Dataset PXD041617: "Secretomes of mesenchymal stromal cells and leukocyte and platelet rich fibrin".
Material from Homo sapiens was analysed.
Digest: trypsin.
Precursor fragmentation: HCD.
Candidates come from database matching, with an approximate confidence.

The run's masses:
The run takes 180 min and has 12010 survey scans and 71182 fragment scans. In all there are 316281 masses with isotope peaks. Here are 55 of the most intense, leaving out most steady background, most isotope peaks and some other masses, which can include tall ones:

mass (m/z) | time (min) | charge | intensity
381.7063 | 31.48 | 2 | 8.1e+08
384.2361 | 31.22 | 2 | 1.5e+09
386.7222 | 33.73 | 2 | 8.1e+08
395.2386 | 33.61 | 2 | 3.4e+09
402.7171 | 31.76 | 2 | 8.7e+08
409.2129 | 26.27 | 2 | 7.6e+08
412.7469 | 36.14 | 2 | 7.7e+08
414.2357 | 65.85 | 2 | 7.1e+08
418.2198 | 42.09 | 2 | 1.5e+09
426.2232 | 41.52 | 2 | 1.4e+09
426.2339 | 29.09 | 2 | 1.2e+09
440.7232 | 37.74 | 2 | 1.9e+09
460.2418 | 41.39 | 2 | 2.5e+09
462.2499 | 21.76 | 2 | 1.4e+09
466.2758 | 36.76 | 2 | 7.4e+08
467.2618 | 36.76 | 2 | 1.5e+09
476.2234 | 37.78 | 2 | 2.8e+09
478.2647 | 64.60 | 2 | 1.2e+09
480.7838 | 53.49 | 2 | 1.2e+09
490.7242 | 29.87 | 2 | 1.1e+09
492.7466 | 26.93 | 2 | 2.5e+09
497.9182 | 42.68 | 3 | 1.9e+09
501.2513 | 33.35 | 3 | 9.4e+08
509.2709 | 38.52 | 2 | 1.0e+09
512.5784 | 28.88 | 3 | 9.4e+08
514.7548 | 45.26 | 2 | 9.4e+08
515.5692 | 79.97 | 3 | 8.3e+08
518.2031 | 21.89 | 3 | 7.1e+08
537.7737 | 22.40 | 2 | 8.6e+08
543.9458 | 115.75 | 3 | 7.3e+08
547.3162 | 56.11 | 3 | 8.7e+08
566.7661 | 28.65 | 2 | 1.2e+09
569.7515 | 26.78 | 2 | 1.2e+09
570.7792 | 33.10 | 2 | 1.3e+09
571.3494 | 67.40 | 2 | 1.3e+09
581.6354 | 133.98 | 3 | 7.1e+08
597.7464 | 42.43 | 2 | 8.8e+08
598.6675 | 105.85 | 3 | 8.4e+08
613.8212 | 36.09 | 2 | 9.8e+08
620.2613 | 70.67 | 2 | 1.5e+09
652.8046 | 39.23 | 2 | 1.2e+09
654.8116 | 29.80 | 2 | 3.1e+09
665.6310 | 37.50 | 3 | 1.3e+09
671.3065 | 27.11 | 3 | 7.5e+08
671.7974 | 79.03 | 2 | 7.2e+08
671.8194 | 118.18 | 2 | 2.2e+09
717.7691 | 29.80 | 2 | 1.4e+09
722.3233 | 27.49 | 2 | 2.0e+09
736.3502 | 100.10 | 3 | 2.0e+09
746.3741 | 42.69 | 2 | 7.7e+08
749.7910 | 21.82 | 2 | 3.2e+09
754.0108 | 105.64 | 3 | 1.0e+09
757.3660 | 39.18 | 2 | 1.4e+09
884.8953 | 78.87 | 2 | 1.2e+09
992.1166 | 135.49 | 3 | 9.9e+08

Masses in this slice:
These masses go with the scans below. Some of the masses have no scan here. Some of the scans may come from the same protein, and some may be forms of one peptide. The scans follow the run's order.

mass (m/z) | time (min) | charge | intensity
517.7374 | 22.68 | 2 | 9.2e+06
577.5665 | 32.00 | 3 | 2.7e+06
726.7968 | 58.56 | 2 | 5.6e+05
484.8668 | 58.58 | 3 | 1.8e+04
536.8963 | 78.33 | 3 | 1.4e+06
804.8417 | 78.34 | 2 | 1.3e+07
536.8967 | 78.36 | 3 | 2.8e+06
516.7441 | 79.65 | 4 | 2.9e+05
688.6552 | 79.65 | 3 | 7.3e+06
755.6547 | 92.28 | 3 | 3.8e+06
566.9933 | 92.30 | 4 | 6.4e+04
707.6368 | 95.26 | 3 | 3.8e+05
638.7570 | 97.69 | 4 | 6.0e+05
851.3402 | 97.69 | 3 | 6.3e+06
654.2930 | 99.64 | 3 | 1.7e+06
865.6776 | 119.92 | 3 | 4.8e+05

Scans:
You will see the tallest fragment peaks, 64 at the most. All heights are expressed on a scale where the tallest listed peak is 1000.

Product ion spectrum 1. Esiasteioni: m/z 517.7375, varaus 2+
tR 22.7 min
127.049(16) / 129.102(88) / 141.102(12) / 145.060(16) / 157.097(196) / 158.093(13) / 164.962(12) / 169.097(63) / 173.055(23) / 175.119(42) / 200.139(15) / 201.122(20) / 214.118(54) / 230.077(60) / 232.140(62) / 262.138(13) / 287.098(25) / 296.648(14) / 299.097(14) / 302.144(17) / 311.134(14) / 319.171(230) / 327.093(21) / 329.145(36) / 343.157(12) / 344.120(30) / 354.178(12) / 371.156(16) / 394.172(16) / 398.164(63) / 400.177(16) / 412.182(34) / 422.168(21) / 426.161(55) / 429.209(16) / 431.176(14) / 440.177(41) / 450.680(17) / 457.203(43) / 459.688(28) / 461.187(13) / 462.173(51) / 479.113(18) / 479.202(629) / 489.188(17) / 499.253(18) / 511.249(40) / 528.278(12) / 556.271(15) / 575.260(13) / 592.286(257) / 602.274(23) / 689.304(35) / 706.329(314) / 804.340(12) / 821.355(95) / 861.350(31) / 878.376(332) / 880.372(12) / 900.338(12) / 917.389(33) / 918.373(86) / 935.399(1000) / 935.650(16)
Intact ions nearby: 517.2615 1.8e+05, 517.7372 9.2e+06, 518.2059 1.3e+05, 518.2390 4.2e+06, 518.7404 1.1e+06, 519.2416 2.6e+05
Hits:
- VGGDNLC(+57.02)SGR 99%
From: CD5 antigen-like (CD5L, O43866)
Marked peaks:
- 935.399: y9
- 479.202: y4
- 878.376: y8
- 706.329: y6
- 592.286: y5
- 319.171: y3
- 157.097: b2
- 821.355: y7
- 129.102: a2
- 918.373: y9-17
- 232.140: y2
- 230.077: int. DN
- 426.161: b5-17
- 214.118: b3
- 462.173: y4-17
- 175.119: y1
- 329.145: b4
- 689.304: y6-17
- 917.389: y9-18
- 861.350: y8-17
- 344.120: int. GGDN
- 459.688: y9-17^2+
- 287.098: int. GDN
- 173.055: int. GD
- 302.144: y3-17
- 127.049: int. SG-18
- 145.060: int. SG
- 556.271: b6
- 296.648: y5^2+
- 431.176: y8-17^2+
- 311.134: b4-18
- 575.260: y5-17
- 158.093: y1-17
- 461.187: y4-18
- 528.278: a6

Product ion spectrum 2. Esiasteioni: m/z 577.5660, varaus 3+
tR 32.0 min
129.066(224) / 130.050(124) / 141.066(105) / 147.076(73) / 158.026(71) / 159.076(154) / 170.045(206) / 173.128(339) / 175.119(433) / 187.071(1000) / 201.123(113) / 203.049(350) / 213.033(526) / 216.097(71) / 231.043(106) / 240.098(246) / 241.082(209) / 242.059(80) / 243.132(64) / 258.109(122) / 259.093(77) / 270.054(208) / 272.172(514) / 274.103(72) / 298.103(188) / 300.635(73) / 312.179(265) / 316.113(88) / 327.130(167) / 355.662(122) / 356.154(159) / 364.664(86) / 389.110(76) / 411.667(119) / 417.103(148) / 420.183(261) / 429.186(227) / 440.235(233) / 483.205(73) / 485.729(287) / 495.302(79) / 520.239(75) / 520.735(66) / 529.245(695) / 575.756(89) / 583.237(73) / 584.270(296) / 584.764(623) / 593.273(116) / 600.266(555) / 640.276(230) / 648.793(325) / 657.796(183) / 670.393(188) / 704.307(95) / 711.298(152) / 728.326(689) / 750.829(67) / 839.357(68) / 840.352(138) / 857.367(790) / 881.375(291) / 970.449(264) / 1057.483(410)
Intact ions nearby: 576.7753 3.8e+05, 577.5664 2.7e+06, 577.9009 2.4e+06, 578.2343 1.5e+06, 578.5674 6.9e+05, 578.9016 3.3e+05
Hits:
- C(+39.99)SGEEQSLEQC(+57.02)QHR 75%
- none of these 25%
From: CD5 antigen-like (CD5L, O43866), if the peptide is right
Marked peaks:
- 187.071: int. GE
- 857.367: y6
- 529.245: y8^2+
- 728.326: y5
- 584.764: y9-17^2+
- 600.266: y4
- 213.033: b2-18
- 175.119: y1
- 1057.483: y8
- 203.049: a2
- 173.128: int. SL-28
- 648.793: y10-18^2+
- 584.270: y9-18^2+
- 485.729: y7^2+
- 312.179: y2
- 970.449: y7
- 420.183: y6-18^2+
- 240.098: int. EQ-18
- 440.235: y3
- 429.186: y6^2+
- 241.082: int. EE-18
- 270.054: b3-18
- 298.103: int. GEE-18
- 657.796: y10^2+
- 356.154: y5-17^2+
- 159.076: int. GE-28
- 711.298: y5-17
- 417.103: b4
- 258.109: int. EQ
- 593.273: y9^2+
- 201.123: int. SL
- 231.043: b2
- 316.113: int. GEE
- 364.664: y5^2+
- 259.093: int. EE
- 389.110: a4
- 520.239: y8-18^2+
- 583.237: y4-17
- 300.635: y4^2+
- 274.103: int. SGE
- 216.097: int. QS
- 839.357: y6-18
- 750.829: y12^2+
- 520.735: y8-17^2+
- 243.132: int. LE

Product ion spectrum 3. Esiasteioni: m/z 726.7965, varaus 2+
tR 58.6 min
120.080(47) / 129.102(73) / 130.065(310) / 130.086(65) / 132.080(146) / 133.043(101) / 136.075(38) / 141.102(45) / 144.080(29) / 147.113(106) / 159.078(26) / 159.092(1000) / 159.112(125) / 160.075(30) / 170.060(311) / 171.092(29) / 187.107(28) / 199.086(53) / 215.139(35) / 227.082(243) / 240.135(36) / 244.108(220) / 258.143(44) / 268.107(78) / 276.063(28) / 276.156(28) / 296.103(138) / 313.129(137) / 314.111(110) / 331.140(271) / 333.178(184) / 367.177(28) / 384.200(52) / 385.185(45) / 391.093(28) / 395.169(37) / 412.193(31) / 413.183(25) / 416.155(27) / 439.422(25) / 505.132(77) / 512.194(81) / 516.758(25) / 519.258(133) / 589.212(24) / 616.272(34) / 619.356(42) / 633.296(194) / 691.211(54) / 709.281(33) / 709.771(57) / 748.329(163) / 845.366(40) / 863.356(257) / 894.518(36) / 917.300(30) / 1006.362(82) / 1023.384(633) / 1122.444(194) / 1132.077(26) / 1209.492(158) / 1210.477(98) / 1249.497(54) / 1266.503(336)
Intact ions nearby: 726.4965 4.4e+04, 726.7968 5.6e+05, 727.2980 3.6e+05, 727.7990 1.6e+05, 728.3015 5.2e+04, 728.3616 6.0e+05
Hits:
- WGSVC(+57.02)DDNWGEK 99%
From: CD5 antigen-like (CD5L, O43866)
Marked peaks:
- 159.092: W immonium
- 1023.384: y8
- 1266.503: y11
- 331.140: b3
- 863.356: y7
- 244.108: b2
- 633.296: y5
- 1122.444: y9
- 333.178: y3
- 748.329: y6
- 1209.492: y10
- 313.129: b3-18
- 519.258: y4
- 159.112: int. SV-28
- 147.113: y1
- 133.043: C(cam) immonium
- 1006.362: y8-17
- 512.194: y8^2+
- 505.132: int. C(+57.02)DDN
- 129.102: y1-18
- 130.086: y1-17
- 1249.497: y11-17
- 258.143: y2-18
- 616.272: y5-17
- 412.193: b4-18
- 917.300: b8-17
- 187.107: int. SV
- 391.093: int. C(+57.02)DD
- 276.063: int. C(+57.02)D
- 276.156: y2
- 416.155: int. DNW

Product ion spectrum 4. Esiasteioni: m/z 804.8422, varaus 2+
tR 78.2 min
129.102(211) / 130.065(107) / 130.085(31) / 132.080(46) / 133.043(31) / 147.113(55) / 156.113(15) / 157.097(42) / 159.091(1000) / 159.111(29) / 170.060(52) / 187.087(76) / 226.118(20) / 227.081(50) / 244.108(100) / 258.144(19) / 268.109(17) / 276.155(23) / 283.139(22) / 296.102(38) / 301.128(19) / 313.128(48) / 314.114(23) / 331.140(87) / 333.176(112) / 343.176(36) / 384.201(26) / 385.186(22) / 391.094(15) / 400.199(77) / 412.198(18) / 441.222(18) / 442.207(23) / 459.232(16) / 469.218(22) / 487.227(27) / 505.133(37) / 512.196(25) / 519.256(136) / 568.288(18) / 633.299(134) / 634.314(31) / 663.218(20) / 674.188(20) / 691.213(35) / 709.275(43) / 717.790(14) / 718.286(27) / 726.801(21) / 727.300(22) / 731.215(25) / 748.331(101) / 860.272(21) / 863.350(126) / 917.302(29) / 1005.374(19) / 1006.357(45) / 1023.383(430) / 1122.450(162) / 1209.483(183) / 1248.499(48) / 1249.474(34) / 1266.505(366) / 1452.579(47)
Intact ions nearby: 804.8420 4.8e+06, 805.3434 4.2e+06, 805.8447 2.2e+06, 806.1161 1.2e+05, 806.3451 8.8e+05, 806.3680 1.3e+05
Against scan 3, the neutral mass is about 156.09 Da heavier. The peaks in common include that scan's y5, y6, y7, y8, y8^2+, y9, y10 and y11. Shifted by that mass: scan 3's b2 to 400.199 (b4 here), b3 to 487.227 (b5 here).
Hits:
- GVWGSVC(+57.02)DDNWGEK 99%
From: CD5 antigen-like (CD5L, O43866)
Marked peaks:
- 159.091: W immonium
- 1023.383: y8
- 1266.505: y11
- 129.102: a2
- 1209.483: y10
- 1122.450: y9
- 519.256: y4
- 633.299: y5
- 863.350: y7
- 333.176: y3
- 748.331: y6
- 244.108: int. WG
- 331.140: int. WGS
- 400.199: b4
- 147.113: y1
- 1248.499: y11-18
- 313.128: int. WGS-18
- 1452.579: y12
- 1006.357: y8-17
- 157.097: b2
- 505.133: int. C(+57.02)DDN
- 343.176: b3
- 1249.474: y11-17
- 133.043: C(cam) immonium
- 130.085: y1-17
- 718.286: y12-17^2+
- 487.227: b5
- 512.196: y8^2+
- 276.155: y2
- 469.218: b5-18
- 727.300: y12^2+ iso1
- 726.801: y12^2+
- 1005.374: y8-18
- 258.144: y2-18
- 301.128: int. NW
- 568.288: b6-18
- 459.232: a5
- 391.094: int. C(+57.02)DD
- 717.790: y12-18^2+

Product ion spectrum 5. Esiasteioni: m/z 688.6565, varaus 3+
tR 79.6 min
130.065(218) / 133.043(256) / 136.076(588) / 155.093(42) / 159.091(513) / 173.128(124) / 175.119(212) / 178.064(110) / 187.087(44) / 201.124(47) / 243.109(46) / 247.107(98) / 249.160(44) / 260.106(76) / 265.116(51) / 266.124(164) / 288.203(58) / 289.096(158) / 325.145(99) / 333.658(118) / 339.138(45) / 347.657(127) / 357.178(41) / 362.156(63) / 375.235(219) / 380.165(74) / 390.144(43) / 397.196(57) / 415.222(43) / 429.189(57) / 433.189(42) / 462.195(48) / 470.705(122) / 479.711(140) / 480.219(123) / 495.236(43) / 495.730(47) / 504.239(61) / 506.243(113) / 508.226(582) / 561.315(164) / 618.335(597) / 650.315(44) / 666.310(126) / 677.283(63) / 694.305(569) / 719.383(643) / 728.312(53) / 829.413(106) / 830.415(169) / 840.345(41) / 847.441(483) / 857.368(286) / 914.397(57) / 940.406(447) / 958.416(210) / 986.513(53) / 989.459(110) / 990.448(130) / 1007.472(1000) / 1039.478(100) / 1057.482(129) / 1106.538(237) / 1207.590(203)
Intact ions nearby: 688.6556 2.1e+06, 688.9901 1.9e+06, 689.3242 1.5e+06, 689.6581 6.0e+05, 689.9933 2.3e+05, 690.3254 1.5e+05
Hits:
- HQNQWYTVC(+57.02)QTGWSLR 99%
From: CD5 antigen-like (CD5L, O43866)
Marked peaks:
- 1007.472: y8
- 719.383: y6
- 618.335: y5
- 136.076: Y immonium
- 508.226: b4
- 694.305: b5
- 159.091: W immonium
- 847.441: y7
- 940.406: b7-18
- 857.368: b6
- 133.043: C(cam) immonium
- 1106.538: y9
- 375.235: y3
- 175.119: y1
- 958.416: b7
- 1207.590: y10
- 830.415: y7-17
- 561.315: y4
- 266.124: b2
- 289.096: int. C(+57.02)Q
- 479.711: b7^2+
- 990.448: y8-17
- 1057.482: b8
- 347.657: b5^2+
- 666.310: a5
- 173.128: int. TV-28
- 470.705: b7-18^2+
- 989.459: y8-18
- 1039.478: b8-18
- 247.107: int. YT-18
- 260.106: int. VC(+57.02)
- 380.165: b3
- 362.156: b3-18
- 677.283: b5-17
- 504.239: y8^2+
- 288.203: y2
- 429.189: b6^2+
- 265.116: int. YT
- 201.124: int. TV
- 495.730: y8-17^2+
- 243.109: int. QN
- 495.236: y8-18^2+
- 390.144: int. C(+57.02)QT
- 415.222: y7-18^2+
- 840.345: b6-17

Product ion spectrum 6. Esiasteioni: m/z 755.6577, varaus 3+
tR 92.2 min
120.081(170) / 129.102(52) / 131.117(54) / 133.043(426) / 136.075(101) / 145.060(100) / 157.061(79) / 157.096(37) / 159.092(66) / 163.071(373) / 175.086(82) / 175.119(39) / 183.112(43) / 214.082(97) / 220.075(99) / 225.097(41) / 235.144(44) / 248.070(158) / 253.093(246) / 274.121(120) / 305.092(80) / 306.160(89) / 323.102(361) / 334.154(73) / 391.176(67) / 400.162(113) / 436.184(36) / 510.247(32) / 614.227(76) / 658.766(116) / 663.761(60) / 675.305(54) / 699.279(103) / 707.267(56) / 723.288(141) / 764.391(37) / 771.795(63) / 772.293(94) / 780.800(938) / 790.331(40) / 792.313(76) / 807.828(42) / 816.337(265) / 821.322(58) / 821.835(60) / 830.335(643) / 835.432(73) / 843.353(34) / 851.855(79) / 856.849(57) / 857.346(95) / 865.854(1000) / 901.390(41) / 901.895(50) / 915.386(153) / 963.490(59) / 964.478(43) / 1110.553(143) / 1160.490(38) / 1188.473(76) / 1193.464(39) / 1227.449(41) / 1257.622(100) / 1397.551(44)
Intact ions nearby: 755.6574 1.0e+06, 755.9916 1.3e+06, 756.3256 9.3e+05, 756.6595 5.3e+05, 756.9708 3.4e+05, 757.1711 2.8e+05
Hits:
- FWGFHDC(+57.02)THQEDVAVIC(+57.02)SG 99%
From: CD5 antigen-like (CD5L, O43866)
Marked peaks:
- 865.854: b14^2+
- 780.800: b12^2+
- 830.335: b13^2+
- 133.043: C(cam) immonium
- 163.071: y2
- 323.102: y3
- 253.093: int. HD
- 120.081: F immonium
- 248.070: int. C(+57.02)S
- 915.386: b15^2+
- 723.288: b11^2+
- 274.121: int. IC(+57.02)
- 658.766: b10^2+
- 400.162: int. FHD
- 145.060: y2-18
- 220.075: int. C(+57.02)S-28
- 857.346: b14-17^2+
- 772.293: b12-17^2+
- 306.160: a2
- 305.092: y3-18
- 1188.473: b9
- 334.154: b2
- 391.176: b3
- 159.092: W immonium
- 771.795: b12-18^2+
- 821.322: b13-18^2+
- 856.849: b14-18^2+
- 675.305: b5
- 225.097: int. HD-28
- 790.331: b6
- 436.184: y4

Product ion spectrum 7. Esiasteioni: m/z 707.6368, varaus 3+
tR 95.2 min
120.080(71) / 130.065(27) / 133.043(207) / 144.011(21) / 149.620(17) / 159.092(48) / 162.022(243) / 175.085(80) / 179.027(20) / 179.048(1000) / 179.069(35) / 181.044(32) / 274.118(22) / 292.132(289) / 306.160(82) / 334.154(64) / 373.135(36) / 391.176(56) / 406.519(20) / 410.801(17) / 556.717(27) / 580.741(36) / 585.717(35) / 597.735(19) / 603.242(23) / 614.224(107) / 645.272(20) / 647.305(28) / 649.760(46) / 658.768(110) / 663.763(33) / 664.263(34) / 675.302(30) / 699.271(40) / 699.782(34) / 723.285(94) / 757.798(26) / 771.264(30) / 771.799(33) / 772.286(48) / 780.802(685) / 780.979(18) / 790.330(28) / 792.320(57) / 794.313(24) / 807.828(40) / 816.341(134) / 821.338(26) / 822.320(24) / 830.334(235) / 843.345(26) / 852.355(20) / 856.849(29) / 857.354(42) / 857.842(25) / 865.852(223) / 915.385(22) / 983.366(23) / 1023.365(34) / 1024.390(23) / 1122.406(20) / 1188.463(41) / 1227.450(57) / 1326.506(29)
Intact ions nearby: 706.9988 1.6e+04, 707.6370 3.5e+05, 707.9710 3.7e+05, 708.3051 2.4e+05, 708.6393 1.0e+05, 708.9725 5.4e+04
Compared with scan 6, the neutral mass is about 144.06 Da lighter. Recurring here: that scan's b6, b9, b10^2+, b11^2+, b12^2+, b13^2+, b14^2+ and b15^2+.
Hits:
- FWGFHDC(+57.02)THQEDVAVIC(+57.02) 99%
From: CD5 antigen-like (CD5L, O43866)
Marked peaks:
- 179.048: y1
- 780.802: b12^2+
- 292.132: y2
- 830.334: b13^2+
- 865.852: b14^2+
- 133.043: C(cam) immonium
- 658.768: b10^2+
- 723.285: b11^2+
- 306.160: a2
- 120.080: F immonium
- 334.154: b2
- 391.176: b3
- 159.092: W immonium
- 772.286: b12-17^2+
- 649.760: b10-18^2+
- 857.354: b14-18^2+ iso1
- 1188.463: b9
- 373.135: int. QED
- 771.799: b12-18^2+
- 675.302: b5
- 856.849: b14-18^2+
- 647.305: a5
- 790.330: b6
- 915.385: b15^2+

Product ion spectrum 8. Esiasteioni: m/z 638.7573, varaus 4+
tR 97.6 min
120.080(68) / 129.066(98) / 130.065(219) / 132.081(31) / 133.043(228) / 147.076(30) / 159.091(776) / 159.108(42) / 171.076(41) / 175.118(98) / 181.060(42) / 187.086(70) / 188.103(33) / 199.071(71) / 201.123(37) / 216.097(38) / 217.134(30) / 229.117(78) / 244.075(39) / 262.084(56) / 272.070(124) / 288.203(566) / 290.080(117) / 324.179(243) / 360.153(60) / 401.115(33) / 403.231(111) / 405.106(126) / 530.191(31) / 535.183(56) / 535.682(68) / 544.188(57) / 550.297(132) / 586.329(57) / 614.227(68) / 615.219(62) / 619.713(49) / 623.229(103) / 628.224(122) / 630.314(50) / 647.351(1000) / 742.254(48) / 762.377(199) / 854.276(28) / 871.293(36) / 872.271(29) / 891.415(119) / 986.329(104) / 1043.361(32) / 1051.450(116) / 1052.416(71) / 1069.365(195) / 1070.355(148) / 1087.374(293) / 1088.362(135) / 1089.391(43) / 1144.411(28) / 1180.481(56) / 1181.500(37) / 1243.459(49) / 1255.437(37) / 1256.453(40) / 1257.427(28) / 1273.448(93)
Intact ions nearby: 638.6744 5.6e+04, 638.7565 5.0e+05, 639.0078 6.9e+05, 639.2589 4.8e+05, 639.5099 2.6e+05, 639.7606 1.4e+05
Hits:
- NTC(+57.02)NHDEDTWVEC(+57.02)EDPFDLR 99%
From: CD5 antigen-like (CD5L, O43866)
Marked peaks:
- 647.351: y5
- 159.091: W immonium
- 288.203: y2
- 1087.374: b9
- 324.179: y5^2+
- 133.043: C(cam) immonium
- 762.377: y6
- 1069.365: b9-18
- 1070.355: b9-17
- 550.297: y4
- 405.106: int. C(+57.02)ED
- 272.070: int. EC(+57.02)-18
- 628.224: b10-18^2+
- 891.415: y7
- 290.080: int. EC(+57.02)
- 1051.450: y8
- 403.231: y3
- 986.329: b8
- 175.118: y1
- 1273.448: b10
- 229.117: int. VE
- 199.071: b2-17
- 535.682: b9-17^2+
- 120.080: F immonium
- 360.153: int. DPF
- 544.188: b9^2+
- 1180.481: y9
- 535.183: b9-18^2+
- 262.084: int. TC(+57.02)
- 630.314: y5-17
- 742.254: b6
- 244.075: int. TC(+57.02)-18
- 216.097: b2
- 1255.437: b10-18
- 201.123: int. VE-28
- 871.293: b7
- 188.103: a2
- 854.276: b7-17

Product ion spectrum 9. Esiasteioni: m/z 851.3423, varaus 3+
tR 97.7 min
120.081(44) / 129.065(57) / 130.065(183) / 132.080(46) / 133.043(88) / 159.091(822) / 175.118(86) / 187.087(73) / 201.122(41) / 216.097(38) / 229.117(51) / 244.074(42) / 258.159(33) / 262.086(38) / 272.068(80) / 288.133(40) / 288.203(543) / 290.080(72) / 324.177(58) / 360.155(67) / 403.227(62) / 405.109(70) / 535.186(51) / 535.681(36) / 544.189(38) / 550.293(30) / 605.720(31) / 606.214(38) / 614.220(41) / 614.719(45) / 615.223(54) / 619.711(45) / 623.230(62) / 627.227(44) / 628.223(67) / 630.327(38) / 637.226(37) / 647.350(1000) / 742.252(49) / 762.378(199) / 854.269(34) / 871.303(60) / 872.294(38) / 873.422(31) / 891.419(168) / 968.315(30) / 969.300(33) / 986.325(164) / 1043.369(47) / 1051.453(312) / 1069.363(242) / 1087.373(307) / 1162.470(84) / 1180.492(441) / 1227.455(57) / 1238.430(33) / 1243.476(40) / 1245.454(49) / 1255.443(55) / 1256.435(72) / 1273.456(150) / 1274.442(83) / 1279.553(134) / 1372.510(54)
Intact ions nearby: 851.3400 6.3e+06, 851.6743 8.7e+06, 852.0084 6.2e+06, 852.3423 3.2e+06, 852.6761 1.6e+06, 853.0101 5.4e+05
Same neutral mass as scan 8, at another charge and at about the same time. The peaks in common include that scan's y3, y4, y5, y5^2+, y6, y7, y8 and y9.
Hits:
- NTC(+57.02)NHDEDTWVEC(+57.02)EDPFDLR 99%
From: CD5 antigen-like (CD5L, O43866)
Marked peaks:
- 647.350: y5
- 159.091: W immonium
- 288.203: y2
- 1180.492: y9
- 1051.453: y8
- 1087.373: b9
- 1069.363: b9-18
- 762.378: y6
- 891.419: y7
- 986.325: b8
- 1273.456: b10
- 1279.553: y10
- 133.043: C(cam) immonium
- 175.118: y1
- 1162.470: y9-18
- 272.068: int. EC(+57.02)-18
- 1256.435: b10-17
- 290.080: int. EC(+57.02)
- 405.109: int. C(+57.02)ED
- 628.223: b10-18^2+
- 360.155: int. DPF
- 403.227: y3
- 871.303: b7
- 324.177: y5^2+
- 1255.443: b10-18
- 1372.510: b11
- 535.186: b9-18^2+
- 229.117: int. VE
- 1245.454: a10
- 742.252: b6
- 120.081: F immonium
- 627.227: b5
- 244.074: int. TC(+57.02)-18
- 201.122: int. VE-28
- 288.133: int. TW
- 262.086: int. TC(+57.02)
- 544.189: b9^2+
- 630.327: y5-17
- 216.097: b2
- 637.226: b10^2+
- 535.681: b9-17^2+
- 854.269: b7-17
- 969.300: b8-17
- 873.422: y7-18
- 550.293: y4
- 968.315: b8-18

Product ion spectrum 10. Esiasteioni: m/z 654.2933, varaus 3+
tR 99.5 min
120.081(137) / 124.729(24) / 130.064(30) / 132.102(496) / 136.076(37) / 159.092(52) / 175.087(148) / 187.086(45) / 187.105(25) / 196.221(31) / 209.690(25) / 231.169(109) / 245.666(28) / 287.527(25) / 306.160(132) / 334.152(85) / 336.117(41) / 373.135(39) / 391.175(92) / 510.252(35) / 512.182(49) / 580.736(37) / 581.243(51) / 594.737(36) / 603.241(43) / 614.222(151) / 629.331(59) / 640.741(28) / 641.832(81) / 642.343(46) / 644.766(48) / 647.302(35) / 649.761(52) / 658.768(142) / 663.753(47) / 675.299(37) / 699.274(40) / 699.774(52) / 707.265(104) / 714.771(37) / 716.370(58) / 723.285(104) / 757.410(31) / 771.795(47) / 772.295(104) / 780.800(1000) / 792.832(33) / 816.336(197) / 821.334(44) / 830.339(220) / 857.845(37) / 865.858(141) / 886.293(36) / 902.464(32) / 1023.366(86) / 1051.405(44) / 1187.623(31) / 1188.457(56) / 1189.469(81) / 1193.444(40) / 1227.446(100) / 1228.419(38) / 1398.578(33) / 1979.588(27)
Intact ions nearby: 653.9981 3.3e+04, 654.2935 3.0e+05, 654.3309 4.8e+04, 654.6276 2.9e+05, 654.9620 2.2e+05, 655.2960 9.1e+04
Compared with scan 7, the neutral mass is about 160.03 Da lighter. The peaks in common include that scan's b3, b5, b9, b10^2+, b11^2+, b12^2+, b13^2+ and b14^2+. Shifted by that mass: that scan's y2 to 132.102 (y1 here).
Hits:
- FWGFHDC(+57.02)THQEDVAVI 99%
From: CD5 antigen-like (CD5L, O43866)
Marked peaks:
- 780.800: b12^2+
- 132.102: y1
- 830.339: b13^2+
- 658.768: b10^2+
- 865.858: b14^2+
- 120.081: F immonium
- 306.160: a2
- 231.169: y2
- 772.295: b12-17^2+
- 723.285: b11^2+
- 391.175: b3
- 334.152: b2
- 1189.469: b9 iso1
- 1188.457: b9
- 159.092: W immonium
- 649.761: b10-18^2+
- 771.795: b12-18^2+
- 821.334: b13-18^2+
- 1051.405: b8
- 373.135: int. QED
- 675.299: b5
- 714.771: b11-17^2+
- 594.737: b9^2+

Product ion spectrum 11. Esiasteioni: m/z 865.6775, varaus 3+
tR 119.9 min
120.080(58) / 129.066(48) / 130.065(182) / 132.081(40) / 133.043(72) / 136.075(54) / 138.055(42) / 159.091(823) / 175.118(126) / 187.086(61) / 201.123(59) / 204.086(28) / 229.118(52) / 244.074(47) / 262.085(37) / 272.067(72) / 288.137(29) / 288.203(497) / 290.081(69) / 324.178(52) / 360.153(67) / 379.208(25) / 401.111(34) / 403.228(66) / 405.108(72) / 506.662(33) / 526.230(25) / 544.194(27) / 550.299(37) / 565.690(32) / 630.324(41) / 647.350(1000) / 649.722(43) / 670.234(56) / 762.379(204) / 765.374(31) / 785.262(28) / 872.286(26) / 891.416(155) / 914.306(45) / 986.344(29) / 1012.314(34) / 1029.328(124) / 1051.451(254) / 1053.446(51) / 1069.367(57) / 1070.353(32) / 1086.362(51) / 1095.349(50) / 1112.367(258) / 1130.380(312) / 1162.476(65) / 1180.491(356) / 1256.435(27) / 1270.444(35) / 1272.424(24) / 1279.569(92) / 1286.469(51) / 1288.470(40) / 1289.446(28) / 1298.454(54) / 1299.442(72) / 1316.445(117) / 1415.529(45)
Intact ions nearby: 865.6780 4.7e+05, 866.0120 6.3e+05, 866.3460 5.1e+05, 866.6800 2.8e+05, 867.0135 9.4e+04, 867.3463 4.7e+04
Compared with scan 9, the neutral mass is about 43.01 Da heavier. The peaks in common include that scan's y4, y5, y5^2+, y6, y7, y8, y9 and y10. Moved by the same mass: that scan's b5 to 670.234, b6 to 785.262, b7 to 914.306, b8 to 1029.328, b9 to 1130.380.
Hits:
- (+43.01)-NTC(+57.02)NHDEDTWVEC(+57.02)EDPFDLR 60%
- none of these 40%
From: CD5 antigen-like (CD5L, O43866), if the peptide is right
Marked peaks:
- 647.350: y5
- 159.091: W immonium
- 288.203: y2
- 1180.491: y9
- 1130.380: b9
- 1112.367: b9-18
- 1051.451: y8
- 762.379: y6
- 891.416: y7
- 175.118: y1
- 1029.328: b8
- 1316.445: b10
- 1279.569: y10
- 405.108: int. C(+57.02)ED
- 272.067: int. EC(+57.02)-18
- 133.043: C(cam) immonium
- 1299.442: b10-17
- 290.081: int. EC(+57.02)
- 360.153: int. DPF
- 403.228: y3
- 1162.476: y9-18
- 201.123: int. VE-28
- 120.080: F immonium
- 670.234: b5
- 1298.454: b10-18
- 324.178: y5^2+
- 229.118: int. VE
- 244.074: int. TC(+57.02)-18
- 1415.529: b11
- 914.306: b7
- 649.722: b10-18^2+
- 630.324: y5-17
- 1288.470: a10
- 262.085: int. TC(+57.02)
- 550.299: y4
- 1012.314: b8-17
- 506.662: b8-17^2+
- 565.690: b9^2+
- 785.262: b6
- 526.230: y8^2+

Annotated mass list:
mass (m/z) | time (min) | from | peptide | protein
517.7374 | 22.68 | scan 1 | VGGDNLC(+57.02)SGR | CD5L
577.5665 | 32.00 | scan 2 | C(+39.99)SGEEQSLEQC(+57.02)QHR (uncertain) | CD5L, if the peptide is right
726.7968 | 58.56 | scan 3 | WGSVC(+57.02)DDNWGEK | CD5L
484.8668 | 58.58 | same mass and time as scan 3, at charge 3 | WGSVC(+57.02)DDNWGEK | CD5L
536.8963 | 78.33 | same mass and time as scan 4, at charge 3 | GVWGSVC(+57.02)DDNWGEK | CD5L
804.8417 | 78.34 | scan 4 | GVWGSVC(+57.02)DDNWGEK | CD5L
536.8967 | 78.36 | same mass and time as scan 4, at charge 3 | GVWGSVC(+57.02)DDNWGEK | CD5L
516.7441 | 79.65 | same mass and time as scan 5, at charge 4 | HQNQWYTVC(+57.02)QTGWSLR | CD5L
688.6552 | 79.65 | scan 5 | HQNQWYTVC(+57.02)QTGWSLR | CD5L
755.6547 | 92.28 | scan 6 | FWGFHDC(+57.02)THQEDVAVIC(+57.02)SG | CD5L
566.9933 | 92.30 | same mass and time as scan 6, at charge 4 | FWGFHDC(+57.02)THQEDVAVIC(+57.02)SG | CD5L
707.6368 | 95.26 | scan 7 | FWGFHDC(+57.02)THQEDVAVIC(+57.02) | CD5L
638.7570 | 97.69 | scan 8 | NTC(+57.02)NHDEDTWVEC(+57.02)EDPFDLR | CD5L
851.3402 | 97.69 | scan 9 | NTC(+57.02)NHDEDTWVEC(+57.02)EDPFDLR | CD5L
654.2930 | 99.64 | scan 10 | FWGFHDC(+57.02)THQEDVAVI | CD5L
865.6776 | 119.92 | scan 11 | (+43.01)-NTC(+57.02)NHDEDTWVEC(+57.02)EDPFDLR (uncertain) | CD5L, if the peptide is right

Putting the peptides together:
- Scans 1, 3, 4, 5, 6, 7, 8, 9 and 10: 8 peptides of CD5 antigen-like (CD5L, O43866). These scans cover residues 155-170, 226-245, 247-256, 263-276 and 329-347 of its 347 residues. Scans 2 and 11 may belong here too.